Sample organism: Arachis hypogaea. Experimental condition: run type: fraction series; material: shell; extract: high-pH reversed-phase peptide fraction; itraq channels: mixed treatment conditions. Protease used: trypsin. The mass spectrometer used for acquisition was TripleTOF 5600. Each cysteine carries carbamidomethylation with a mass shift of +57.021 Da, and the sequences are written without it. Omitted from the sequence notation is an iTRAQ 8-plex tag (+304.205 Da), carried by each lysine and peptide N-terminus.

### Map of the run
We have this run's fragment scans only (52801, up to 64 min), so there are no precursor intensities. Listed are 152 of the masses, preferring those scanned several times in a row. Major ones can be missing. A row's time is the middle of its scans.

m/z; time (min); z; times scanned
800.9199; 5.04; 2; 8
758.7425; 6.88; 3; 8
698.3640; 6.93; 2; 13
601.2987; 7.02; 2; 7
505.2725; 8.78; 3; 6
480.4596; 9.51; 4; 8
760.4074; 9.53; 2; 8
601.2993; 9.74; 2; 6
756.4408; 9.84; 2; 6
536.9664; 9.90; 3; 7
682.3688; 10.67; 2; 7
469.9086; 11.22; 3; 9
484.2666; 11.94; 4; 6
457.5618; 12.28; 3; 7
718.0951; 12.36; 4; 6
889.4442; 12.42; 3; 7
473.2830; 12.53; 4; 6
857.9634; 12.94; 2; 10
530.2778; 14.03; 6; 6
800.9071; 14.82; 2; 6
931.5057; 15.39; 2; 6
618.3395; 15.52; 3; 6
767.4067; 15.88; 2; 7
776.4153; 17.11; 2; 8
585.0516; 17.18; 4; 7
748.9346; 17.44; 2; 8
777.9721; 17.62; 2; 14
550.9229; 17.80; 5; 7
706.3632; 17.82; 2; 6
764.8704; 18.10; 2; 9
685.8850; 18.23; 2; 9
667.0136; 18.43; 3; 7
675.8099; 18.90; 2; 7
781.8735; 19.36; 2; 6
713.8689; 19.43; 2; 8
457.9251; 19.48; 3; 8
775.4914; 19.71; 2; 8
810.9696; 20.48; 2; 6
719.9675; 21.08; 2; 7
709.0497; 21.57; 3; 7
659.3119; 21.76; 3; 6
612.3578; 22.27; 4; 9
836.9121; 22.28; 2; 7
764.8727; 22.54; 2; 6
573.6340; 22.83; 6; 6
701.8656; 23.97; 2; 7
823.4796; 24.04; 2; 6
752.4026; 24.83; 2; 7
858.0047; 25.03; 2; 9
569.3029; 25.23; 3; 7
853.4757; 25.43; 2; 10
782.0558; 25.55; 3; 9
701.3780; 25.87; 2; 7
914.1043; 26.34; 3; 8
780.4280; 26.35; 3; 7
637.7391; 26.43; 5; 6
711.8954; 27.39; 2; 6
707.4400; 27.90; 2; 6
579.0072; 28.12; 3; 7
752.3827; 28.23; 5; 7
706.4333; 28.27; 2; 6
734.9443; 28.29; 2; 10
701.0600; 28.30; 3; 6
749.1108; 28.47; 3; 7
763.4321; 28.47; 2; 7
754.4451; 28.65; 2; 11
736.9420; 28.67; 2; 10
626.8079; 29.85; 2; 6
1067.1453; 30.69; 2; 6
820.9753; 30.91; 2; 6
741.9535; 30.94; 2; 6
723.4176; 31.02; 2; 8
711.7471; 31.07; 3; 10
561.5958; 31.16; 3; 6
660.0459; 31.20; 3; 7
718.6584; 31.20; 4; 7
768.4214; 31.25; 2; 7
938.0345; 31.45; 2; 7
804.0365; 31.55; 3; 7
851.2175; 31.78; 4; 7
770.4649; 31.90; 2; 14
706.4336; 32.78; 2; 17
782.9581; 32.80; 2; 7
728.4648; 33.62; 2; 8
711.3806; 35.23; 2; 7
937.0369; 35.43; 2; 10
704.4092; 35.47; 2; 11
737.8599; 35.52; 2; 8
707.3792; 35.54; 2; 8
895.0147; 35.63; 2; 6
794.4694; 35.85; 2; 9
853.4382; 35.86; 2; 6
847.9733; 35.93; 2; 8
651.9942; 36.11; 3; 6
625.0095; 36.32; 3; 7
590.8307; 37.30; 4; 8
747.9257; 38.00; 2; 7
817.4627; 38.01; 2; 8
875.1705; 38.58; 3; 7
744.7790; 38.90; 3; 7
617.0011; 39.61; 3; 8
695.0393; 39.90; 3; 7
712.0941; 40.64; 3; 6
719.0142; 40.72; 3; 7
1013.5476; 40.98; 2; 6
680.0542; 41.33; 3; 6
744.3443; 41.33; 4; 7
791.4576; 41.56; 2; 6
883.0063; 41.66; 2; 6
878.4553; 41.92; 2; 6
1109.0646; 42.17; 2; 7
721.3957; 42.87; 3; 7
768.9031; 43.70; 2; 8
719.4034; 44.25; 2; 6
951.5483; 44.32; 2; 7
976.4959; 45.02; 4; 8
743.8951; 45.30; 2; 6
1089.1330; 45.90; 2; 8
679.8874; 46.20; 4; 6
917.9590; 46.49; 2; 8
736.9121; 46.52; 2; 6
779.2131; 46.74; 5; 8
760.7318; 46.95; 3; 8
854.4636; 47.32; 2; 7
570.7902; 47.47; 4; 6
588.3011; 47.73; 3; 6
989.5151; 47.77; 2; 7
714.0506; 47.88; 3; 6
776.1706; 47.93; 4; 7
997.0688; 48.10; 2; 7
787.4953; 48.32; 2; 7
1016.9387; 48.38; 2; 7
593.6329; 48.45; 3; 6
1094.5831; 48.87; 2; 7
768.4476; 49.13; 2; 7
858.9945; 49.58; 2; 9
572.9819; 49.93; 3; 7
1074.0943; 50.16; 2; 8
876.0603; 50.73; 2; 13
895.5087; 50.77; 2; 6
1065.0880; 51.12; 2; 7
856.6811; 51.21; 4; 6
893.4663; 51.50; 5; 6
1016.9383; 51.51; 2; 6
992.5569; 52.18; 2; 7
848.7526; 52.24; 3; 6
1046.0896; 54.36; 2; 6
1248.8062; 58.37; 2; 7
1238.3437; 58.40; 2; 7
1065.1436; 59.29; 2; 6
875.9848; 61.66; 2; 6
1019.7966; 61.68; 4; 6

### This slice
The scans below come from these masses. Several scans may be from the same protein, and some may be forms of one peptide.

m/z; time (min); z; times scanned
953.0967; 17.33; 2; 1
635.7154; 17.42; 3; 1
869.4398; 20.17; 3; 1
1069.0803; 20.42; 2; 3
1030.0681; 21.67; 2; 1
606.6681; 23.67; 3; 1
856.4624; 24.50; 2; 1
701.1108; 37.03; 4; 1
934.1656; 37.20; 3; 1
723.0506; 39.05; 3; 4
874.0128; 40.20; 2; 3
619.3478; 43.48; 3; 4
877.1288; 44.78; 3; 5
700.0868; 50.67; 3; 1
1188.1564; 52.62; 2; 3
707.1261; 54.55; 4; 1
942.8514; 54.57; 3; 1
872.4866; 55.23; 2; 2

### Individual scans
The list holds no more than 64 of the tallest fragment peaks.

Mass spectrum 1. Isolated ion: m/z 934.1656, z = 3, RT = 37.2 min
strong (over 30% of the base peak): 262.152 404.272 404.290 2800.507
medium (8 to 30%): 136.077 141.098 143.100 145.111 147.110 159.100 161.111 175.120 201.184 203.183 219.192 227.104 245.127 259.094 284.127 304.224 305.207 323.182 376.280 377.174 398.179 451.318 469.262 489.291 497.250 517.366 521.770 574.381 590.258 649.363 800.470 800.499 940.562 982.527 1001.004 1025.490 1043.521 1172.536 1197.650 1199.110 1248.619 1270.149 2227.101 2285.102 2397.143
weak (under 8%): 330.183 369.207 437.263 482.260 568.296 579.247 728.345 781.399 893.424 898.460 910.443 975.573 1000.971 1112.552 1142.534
ID: VLGPEPWNVAYVEPSIRPDDSR
Probability: 0.90
Source protein: glycine--tRNA ligase (Ahy_B09g095380, A0A444XDP1)
Peaks accounted for: 136.077 [imm Y]; 175.120 [y1]; 245.127 [y2-NH3]; 262.152 [y2]; 376.280 [a1]; 377.174 [y3]; 398.179 [int. PWN]; 497.250 [int. PWNV]; 517.366 [b2]; 521.770 [y9++]; 574.381 [b3]; 728.345 [y6-NH3]; 800.470 [b5]; 1001.004 [y17++]; 1025.490 [y9-NH3]; 1142.534 [y20++]; 1197.650 [b8]; 1199.110 [y21++]; 1270.149 [b20++]; 2227.101 [y19]; 2397.143 [y21]

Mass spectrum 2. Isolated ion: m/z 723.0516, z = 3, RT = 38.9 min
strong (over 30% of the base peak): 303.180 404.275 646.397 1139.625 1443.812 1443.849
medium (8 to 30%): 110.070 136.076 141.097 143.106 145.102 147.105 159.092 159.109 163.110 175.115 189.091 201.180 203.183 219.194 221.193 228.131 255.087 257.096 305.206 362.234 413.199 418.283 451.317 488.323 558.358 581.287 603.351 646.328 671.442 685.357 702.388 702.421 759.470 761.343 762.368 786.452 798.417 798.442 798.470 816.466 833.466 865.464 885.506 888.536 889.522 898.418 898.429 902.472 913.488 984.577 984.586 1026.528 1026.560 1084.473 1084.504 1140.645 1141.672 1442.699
ID: GPVIDVVVWHDGEVWR
Probability: 0.90
Source protein: Tripeptidyl-peptidase 2 (Ahy_A09g042494, A0A445BG52)
Peaks accounted for: 110.070 [imm H]; 159.092 [imm W]; 362.234 [b1]; 558.358 [b3]; 646.328 [y5]; 671.442 [b4]; 761.343 [y6]; 786.452 [b5]; 898.418 [y7]; 984.586 [b7]; 1084.504 [y8]

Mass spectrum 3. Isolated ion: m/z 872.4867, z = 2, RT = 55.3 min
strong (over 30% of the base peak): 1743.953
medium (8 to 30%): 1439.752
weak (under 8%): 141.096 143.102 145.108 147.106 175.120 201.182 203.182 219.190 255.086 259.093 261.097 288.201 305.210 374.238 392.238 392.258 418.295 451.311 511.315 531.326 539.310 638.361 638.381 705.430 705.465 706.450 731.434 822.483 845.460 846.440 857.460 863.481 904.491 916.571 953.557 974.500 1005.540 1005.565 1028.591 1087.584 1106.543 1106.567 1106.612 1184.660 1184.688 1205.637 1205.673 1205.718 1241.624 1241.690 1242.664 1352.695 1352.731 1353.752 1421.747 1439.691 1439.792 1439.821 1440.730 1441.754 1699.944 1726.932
ID: SFVTTLMEAATLR
Probability: 0.99
Source protein: Patellin-6 (Ahy_A02g006524, A0A445EAN9)
Peaks accounted for: 175.120 [y1]; 288.201 [y2]; 392.238 [b1]; 511.315 [a2]; 531.326 [y5]; 539.310 [b2]; 638.381 [b3]; 863.481 [precursor-H2O++]; 904.491 [y8]; 953.557 [b6]; 1005.540 [y9]; 1106.567 [y10]; 1205.673 [y11]; 1352.731 [y12]; 1743.953 [precursor]

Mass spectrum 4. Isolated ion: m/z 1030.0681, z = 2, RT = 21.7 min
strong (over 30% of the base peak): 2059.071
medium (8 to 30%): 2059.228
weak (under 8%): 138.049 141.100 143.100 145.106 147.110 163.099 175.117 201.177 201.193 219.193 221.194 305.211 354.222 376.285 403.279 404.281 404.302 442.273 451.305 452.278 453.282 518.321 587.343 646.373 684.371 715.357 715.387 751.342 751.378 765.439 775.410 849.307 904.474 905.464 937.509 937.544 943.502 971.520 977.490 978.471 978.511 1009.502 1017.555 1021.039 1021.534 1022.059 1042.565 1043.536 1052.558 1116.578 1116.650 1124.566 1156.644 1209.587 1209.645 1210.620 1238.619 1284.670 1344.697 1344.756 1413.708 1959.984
ID: VNQEEIVLDGSEAPVR
Probability: 0.99
Source protein: Tripeptidyl-peptidase 2 (Ahy_A09g042494, A0A445BG52)
Peaks accounted for: 175.117 [y1]; 305.211 [tag ion]; 376.285 [a1]; 404.281 [b1]; 442.273 [y4]; 518.321 [b2]; 646.373 [b3]; 715.387 [y7]; 904.474 [b5]; 943.502 [y9]; 1017.555 [b6]; 1021.039 [precursor-H2O++]; 1021.534 [precursor-NH3++]; 1042.565 [y10]; 1284.670 [y12]; 1344.756 [b9]; 1413.708 [y13]

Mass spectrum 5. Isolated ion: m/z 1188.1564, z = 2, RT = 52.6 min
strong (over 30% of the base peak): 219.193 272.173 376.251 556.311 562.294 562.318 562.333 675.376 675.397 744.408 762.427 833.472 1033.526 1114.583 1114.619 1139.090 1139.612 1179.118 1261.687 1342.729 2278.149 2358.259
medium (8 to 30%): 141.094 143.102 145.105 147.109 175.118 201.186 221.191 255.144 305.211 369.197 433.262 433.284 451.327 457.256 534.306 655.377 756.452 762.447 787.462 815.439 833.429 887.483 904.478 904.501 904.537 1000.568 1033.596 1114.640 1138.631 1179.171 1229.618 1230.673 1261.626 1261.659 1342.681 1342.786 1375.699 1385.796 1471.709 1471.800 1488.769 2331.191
ID: GLESPNVIDMLLDTTSIPR
Probability: 0.50
Next best: another sequence or form (0.50)
Source protein: Pseudouridine synthase I TruA alpha/beta domain-containing protein (Ahy_A09g041596, A0A445BD64), if the peptide is right
Peaks accounted for: 175.118 [y1]; 255.144 [y2-NH3]; 272.173 [y2]; 305.211 [tag ion]; 556.311 [y5-NH3]; 1114.640 [b8]; 1179.118 [precursor-H2O++]; 1261.659 [y11]; 1342.681 [b10-H2O]

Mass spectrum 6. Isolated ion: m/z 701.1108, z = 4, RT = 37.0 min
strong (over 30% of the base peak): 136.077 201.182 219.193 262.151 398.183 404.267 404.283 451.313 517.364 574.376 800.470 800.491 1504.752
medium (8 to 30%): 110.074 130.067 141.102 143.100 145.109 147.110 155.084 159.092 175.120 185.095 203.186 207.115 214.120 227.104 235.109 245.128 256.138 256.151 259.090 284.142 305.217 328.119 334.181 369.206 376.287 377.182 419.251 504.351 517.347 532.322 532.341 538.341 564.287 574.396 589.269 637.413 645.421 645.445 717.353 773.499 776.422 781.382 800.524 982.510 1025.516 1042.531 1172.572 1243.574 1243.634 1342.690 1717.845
ID: VLGPEPWNVAYVEPSIRPDDSR at M+1
Probability: 0.65
Next best: VLGPEPWN[Deamidated]VAYVEPSIRPDDSR (0.35)
Deamidation and a 13C precursor both add about 1 Da.
Source protein: glycine--tRNA ligase (Ahy_B09g095380, A0A444XDP1)
Peaks accounted for under the best match: 136.077 [imm Y]; 159.092 [imm W]; 175.120 [y1]; 245.128 [y2-NH3]; 262.151 [y2]; 376.287 [a1]; 377.182 [y3]; 398.183 [int. PWN]; 404.283 [b1]; 517.364 [b2]; 574.396 [b3]; 589.269 [y5]; 717.353 [y12++]; 800.491 [b5]; 1025.516 [y9-NH3]; 1042.531 [y9]; 1504.752 [y13]; 1717.845 [y15]

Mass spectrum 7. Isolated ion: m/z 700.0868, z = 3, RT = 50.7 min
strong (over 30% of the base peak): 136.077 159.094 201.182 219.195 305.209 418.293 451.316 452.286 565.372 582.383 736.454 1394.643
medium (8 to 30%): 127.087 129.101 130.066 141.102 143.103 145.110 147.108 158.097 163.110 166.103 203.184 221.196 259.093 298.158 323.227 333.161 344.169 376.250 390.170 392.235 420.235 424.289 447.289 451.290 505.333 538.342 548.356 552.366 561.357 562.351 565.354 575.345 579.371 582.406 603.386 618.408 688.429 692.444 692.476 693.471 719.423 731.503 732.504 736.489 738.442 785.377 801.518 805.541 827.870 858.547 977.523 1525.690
ID: AQALLQQMASLTSK
Probability: 0.90
Source protein: NAC domain-containing protein (Ahy_A07g031942, A0A445C5I7)
Peaks accounted for: 376.250 [b1]; 451.316 [y1]; 538.342 [y2]; 575.345 [b3]; 688.429 [b4]; 801.518 [b5]

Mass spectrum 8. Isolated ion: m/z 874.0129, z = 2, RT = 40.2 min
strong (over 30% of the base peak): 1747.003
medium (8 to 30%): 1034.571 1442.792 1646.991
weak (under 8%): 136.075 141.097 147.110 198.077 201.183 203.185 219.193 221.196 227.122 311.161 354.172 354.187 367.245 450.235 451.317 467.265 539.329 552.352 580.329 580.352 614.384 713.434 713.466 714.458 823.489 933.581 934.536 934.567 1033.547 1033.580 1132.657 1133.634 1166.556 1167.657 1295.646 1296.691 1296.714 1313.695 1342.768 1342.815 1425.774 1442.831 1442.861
ID: HSALGYTVYK
Probability: 0.90
Source protein: Protein FAR1-RELATED SEQUENCE (Ahy_B03g064301, A0A444ZZB7)
Peaks accounted for: 136.075 [imm Y]; 451.317 [y1]; 467.265 [b6++]; 614.384 [y2]; 713.434 [b4]; 713.466 [y3]; 1034.571 [b7]; 1133.634 [b8]; 1296.691 [b9]; 1747.003 [precursor]

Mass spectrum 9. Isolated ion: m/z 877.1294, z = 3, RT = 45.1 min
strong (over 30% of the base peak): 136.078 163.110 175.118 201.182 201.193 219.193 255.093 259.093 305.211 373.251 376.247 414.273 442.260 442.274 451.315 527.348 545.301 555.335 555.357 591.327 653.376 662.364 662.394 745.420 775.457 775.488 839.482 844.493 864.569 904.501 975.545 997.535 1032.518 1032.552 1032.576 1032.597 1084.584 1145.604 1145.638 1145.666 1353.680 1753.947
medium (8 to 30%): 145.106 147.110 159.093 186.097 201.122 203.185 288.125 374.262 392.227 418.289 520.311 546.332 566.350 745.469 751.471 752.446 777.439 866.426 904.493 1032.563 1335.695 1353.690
ID: SGAAAIEQLSEALSASSVSDK
Probability: 0.99
Source protein: Spermatogenesis-associated protein 20-like TRX domain-containing protein (Ahy_A06g027015, A0A445CMH1)
Peaks accounted for: 305.211 [tag ion]; 451.315 [y1]; 520.311 [b3]; 566.350 [y2]; 653.376 [y3]; 752.446 [y4]; 775.457 [b6]; 839.482 [y5]; 904.501 [b7]; 997.535 [y7]; 1032.563 [b8]; 1084.584 [y8]; 1145.638 [b9]

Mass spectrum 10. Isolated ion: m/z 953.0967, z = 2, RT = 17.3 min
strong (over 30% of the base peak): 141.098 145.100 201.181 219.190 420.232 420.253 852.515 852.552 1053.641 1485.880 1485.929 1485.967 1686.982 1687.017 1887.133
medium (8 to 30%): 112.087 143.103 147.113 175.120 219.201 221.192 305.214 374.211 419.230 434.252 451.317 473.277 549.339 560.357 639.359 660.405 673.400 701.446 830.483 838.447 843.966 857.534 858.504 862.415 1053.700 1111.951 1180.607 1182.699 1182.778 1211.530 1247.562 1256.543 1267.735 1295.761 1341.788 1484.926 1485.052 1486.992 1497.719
ID: DKPVALSIVQAR
Probability: 0.99
Source protein: Photosystem I P700 chlorophyll a apoprotein A1 (Ahy_A01g004097, A0A445EUW8)
Peaks accounted for: 112.087 [imm R-NH3]; 175.120 [y1]; 374.211 [y3]; 420.232 [b1]; 420.253 [y8-H2O++]; 473.277 [y4]; 660.405 [b7++]; 673.400 [y6]; 852.552 [b2]; 857.534 [y8]; 1053.641 [y10]; 1485.929 [y11]

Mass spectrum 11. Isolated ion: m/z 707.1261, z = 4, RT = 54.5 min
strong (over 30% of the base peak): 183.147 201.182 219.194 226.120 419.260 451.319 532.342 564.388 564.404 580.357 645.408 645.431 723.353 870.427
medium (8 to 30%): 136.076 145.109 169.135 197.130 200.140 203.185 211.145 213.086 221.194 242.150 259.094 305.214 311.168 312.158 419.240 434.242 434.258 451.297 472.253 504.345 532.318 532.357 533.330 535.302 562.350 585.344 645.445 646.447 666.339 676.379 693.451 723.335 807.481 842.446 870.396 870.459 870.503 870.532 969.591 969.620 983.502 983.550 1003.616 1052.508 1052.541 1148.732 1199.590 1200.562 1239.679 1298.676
ID: ETMGFLSEVLQAPDPVNLEK
Probability: 0.99
Source protein: Sucrose synthase (Ahy_A03g011257, A0A445DQ72)
Peaks accounted for: 305.214 [tag ion]; 434.258 [b1]; 451.319 [y1]; 535.302 [b2]; 562.350 [y2-H2O]; 580.357 [y2]; 666.339 [b3]; 693.451 [y3]; 723.353 [b4]; 807.481 [y4]; 870.427 [b5]; 983.502 [b6]; 1003.616 [y6]; 1052.541 [b7-H2O]; 1199.590 [b8]; 1298.676 [b9]

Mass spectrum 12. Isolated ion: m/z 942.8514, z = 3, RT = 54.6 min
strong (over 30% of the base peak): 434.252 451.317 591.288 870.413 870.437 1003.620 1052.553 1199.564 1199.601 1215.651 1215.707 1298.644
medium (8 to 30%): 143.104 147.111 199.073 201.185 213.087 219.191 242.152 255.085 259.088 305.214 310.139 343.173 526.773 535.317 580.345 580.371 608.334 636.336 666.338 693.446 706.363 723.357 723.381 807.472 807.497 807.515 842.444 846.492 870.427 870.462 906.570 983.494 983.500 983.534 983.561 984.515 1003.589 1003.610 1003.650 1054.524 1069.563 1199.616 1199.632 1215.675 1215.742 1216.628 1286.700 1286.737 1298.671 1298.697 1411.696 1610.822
ID: ETMGFLSEVLQAPDPVNLEK at M+1
Probability: 0.95
Source protein: Sucrose synthase (Ahy_A03g011257, A0A445DQ72)
Peaks accounted for: 305.214 [tag ion]; 310.139 [int. PDP]; 434.252 [b1]; 451.317 [y1]; 580.371 [y2]; 636.336 [int. PDPVNL]; 666.338 [b3]; 693.446 [y3]; 723.357 [b4]; 807.497 [y4]; 842.444 [a5]; 870.437 [b5]; 906.570 [y5]; 983.534 [b6]; 1003.610 [y6]; 1052.553 [b7-H2O]; 1199.601 [b8]; 1215.675 [y8]; 1286.737 [y9]; 1298.671 [b9]; 1610.822 [b12]

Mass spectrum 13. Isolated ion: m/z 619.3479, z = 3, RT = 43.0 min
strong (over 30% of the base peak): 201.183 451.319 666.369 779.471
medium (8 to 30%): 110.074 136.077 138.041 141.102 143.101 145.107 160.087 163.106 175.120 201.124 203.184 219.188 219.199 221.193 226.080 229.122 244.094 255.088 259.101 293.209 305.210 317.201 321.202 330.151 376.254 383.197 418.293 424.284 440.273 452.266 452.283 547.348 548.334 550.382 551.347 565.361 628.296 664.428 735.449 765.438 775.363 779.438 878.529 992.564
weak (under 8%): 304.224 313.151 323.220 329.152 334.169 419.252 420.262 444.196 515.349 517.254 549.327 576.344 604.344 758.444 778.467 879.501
ID: FVDLVNEAVNK
Probability: 0.99
Source protein: Tripeptidyl-peptidase 2 (Ahy_A09g042494, A0A445BG52)
Peaks accounted for: 424.284 [a1]; 451.319 [y1]; 452.283 [b1]; 547.348 [y2-H2O]; 548.334 [y2-NH3]; 551.347 [b2]; 565.361 [y2]; 664.428 [y3]; 666.369 [b3]; 779.471 [b4]; 878.529 [b5]; 992.564 [b6]

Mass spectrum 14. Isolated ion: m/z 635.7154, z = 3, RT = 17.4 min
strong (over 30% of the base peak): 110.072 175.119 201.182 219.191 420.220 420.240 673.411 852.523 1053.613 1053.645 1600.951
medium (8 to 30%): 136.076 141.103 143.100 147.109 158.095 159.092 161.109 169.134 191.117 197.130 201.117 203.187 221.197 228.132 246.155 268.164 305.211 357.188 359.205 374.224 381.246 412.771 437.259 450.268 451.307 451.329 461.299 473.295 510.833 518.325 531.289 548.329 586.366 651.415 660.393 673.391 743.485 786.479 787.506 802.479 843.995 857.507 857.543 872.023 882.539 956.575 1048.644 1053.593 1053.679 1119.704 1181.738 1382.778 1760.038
The same neutral mass as scan 10, at another charge and at about the same time. The peaks in common include that scan's b1, y1, y6 and y10.
ID: DKPVALSIVQAR
Probability: 0.99
Source protein: Photosystem I P700 chlorophyll a apoprotein A1 (Ahy_A01g004097, A0A445EUW8)
Peaks accounted for: 158.095 [y1-NH3]; 175.119 [y1]; 246.155 [y2]; 268.164 [int. PVA]; 305.211 [tag ion]; 357.188 [y3-NH3]; 381.246 [int. PVAL]; 420.240 [b1]; 518.325 [y10-H2O++]; 586.366 [y5]; 651.415 [b7-H2O++]; 673.391 [y6]; 743.485 [y11++]; 786.479 [y7]; 852.523 [b2]; 857.507 [y8]; 956.575 [y9]; 1048.644 [b4]; 1053.645 [y10]; 1119.704 [b5]

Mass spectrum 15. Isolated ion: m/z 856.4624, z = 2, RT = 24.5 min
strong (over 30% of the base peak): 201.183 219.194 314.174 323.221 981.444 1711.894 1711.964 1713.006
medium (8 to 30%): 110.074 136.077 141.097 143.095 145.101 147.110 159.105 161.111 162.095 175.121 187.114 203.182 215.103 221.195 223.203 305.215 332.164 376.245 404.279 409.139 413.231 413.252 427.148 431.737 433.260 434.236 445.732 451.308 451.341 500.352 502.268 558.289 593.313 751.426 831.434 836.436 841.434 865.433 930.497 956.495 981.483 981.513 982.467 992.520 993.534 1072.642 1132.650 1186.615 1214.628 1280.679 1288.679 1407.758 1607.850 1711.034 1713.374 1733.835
ID: no confident match

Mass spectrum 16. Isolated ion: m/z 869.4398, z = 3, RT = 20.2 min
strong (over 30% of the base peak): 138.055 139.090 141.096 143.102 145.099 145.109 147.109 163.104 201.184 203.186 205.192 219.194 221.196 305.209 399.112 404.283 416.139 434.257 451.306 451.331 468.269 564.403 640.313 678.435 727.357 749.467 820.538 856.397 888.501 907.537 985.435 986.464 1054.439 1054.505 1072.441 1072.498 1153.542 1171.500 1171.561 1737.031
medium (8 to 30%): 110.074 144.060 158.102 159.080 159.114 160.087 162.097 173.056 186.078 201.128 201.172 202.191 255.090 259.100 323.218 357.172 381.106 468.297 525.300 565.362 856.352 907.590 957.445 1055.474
ID: YGDSEESVGDQDLSAANLK
Probability: 0.99
Source protein: Thioredoxin domain-containing protein (Ahy_B03g067849, A0A445A7W5)
Peaks accounted for: 305.209 [tag ion]; 357.172 [int. QDL]; 416.139 [int. GDQD]; 468.269 [b1]; 525.300 [b2]; 564.403 [y2]; 640.313 [b3]; 678.435 [y3]; 727.357 [b4]; 856.397 [b5]; 907.537 [y6]; 957.445 [a6]; 985.435 [b6]; 1153.542 [b8-H2O]; 1171.561 [b8]

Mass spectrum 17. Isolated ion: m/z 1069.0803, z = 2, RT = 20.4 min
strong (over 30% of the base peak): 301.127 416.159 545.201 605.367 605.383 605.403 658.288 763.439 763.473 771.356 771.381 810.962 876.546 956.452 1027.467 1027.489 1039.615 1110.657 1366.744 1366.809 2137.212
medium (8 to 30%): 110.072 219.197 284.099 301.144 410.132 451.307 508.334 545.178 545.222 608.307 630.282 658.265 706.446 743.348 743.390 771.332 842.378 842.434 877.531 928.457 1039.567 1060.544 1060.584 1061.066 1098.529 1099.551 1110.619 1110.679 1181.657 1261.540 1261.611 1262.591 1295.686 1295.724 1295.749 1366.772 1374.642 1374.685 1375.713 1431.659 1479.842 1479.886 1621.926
ID: no confident match

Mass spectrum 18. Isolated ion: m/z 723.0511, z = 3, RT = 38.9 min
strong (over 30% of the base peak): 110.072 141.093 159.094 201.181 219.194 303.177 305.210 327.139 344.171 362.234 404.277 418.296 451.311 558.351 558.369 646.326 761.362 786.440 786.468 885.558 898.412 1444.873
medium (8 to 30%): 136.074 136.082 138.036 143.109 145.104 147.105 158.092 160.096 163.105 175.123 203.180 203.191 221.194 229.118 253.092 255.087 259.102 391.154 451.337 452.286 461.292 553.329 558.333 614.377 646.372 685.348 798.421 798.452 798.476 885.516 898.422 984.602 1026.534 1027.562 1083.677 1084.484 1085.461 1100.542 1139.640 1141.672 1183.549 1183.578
Same precursor as scan 2 and at about the same time. Recurring here: scan 2's b1, b3, b5, b7, y5, y7 and y8.
ID: GPVIDVVVWHDGEVWR
Probability: 0.99
Source protein: Tripeptidyl-peptidase 2 (Ahy_A09g042494, A0A445BG52)
Peaks accounted for: 110.072 [imm H]; 158.092 [y1-NH3]; 159.094 [imm W]; 305.210 [tag ion]; 344.171 [y2-NH3]; 362.234 [b1]; 558.351 [b3]; 646.326 [y5]; 761.362 [y6]; 786.468 [b5]; 898.412 [y7]; 984.602 [b7]; 1083.677 [b8]; 1084.484 [y8]; 1183.578 [y9]

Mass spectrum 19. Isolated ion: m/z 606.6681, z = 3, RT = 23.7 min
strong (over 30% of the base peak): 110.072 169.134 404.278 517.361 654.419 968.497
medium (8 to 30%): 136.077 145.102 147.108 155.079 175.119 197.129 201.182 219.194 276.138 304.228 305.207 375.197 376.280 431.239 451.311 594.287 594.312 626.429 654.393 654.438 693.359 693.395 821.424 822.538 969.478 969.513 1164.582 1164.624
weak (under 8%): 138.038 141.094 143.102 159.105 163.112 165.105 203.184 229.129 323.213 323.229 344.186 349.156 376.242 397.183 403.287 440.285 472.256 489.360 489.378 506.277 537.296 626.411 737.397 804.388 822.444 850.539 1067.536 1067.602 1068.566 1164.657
ID: VLHPVFQVYGQAR
Probability: 0.99
Source protein: 4-hydroxy-4-methyl-2-oxoglutarate aldolase (Ahy_A10g050953, A0A445BAZ4)
Peaks accounted for: 110.072 [imm H]; 136.077 [imm Y]; 169.134 [int. PV-CO]; 175.119 [y1]; 197.129 [int. PV]; 229.129 [y2-NH3]; 376.242 [b4++]; 376.280 [a1]; 404.278 [b1]; 431.239 [y4]; 472.256 [y12+++]; 489.378 [a2]; 517.361 [b2]; 626.429 [a3]; 654.419 [b3]; 693.359 [y6]; 804.388 [y7-NH3]; 821.424 [y7]; 850.539 [b5]; 968.497 [y8]; 1164.624 [y10]

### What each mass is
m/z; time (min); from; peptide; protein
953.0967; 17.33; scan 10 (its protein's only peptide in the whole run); DKPVALSIVQAR; Photosystem I P700 chlorophyll a apoprotein A1 (A0A445EUW8) (rests on one peptide)
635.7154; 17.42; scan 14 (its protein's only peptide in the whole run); DKPVALSIVQAR; Photosystem I P700 chlorophyll a apoprotein A1 (A0A445EUW8) (rests on one peptide)
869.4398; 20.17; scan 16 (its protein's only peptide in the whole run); YGDSEESVGDQDLSAANLK; Thioredoxin domain-containing protein (A0A445A7W5) (rests on one peptide)
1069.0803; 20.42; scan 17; unlabelled; -
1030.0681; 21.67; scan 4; VNQEEIVLDGSEAPVR; Tripeptidyl-peptidase 2 (A0A445BG52)
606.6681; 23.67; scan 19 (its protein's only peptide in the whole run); VLHPVFQVYGQAR; 4-hydroxy-4-methyl-2-oxoglutarate aldolase (A0A445BAZ4) (rests on one peptide)
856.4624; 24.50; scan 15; unlabelled; -
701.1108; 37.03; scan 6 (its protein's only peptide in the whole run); VLGPEPWNVAYVEPSIRPDDSR at M+1 (uncertain); glycine--tRNA ligase (A0A444XDP1) (rests on one peptide)
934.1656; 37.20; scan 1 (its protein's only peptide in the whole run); VLGPEPWNVAYVEPSIRPDDSR; glycine--tRNA ligase (A0A444XDP1) (rests on one peptide)
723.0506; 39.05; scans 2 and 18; GPVIDVVVWHDGEVWR; Tripeptidyl-peptidase 2 (A0A445BG52)
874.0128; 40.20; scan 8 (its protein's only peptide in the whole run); HSALGYTVYK; Protein FAR1-RELATED SEQUENCE (A0A444ZZB7) (rests on one peptide)
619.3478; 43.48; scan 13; FVDLVNEAVNK; Tripeptidyl-peptidase 2 (A0A445BG52)
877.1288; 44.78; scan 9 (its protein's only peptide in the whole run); SGAAAIEQLSEALSASSVSDK; Spermatogenesis-associated protein 20-like TRX domain-containing protein (A0A445CMH1) (rests on one peptide)
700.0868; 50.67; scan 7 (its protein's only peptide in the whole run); AQALLQQMASLTSK; NAC domain-containing protein (A0A445C5I7) (rests on one peptide)
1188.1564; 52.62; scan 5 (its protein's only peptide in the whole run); GLESPNVIDMLLDTTSIPR (only a guess); Pseudouridine synthase I TruA alpha/beta domain-containing protein (A0A445BD64), if the peptide is right (rests on one peptide)
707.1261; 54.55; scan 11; ETMGFLSEVLQAPDPVNLEK; Sucrose synthase (A0A445DQ72)
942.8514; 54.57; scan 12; ETMGFLSEVLQAPDPVNLEK at M+1; Sucrose synthase (A0A445DQ72)
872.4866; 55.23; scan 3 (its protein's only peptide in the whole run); SFVTTLMEAATLR; Patellin-6 (A0A445EAN9) (rests on one peptide)

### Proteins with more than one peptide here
- Scans 2, 4, 13 and 18: 3 peptides of Tripeptidyl-peptidase 2 (Ahy_A09g042494, A0A445BG52). These scans cover residues 298-313, 453-463 and 881-896 of its 1391 residues.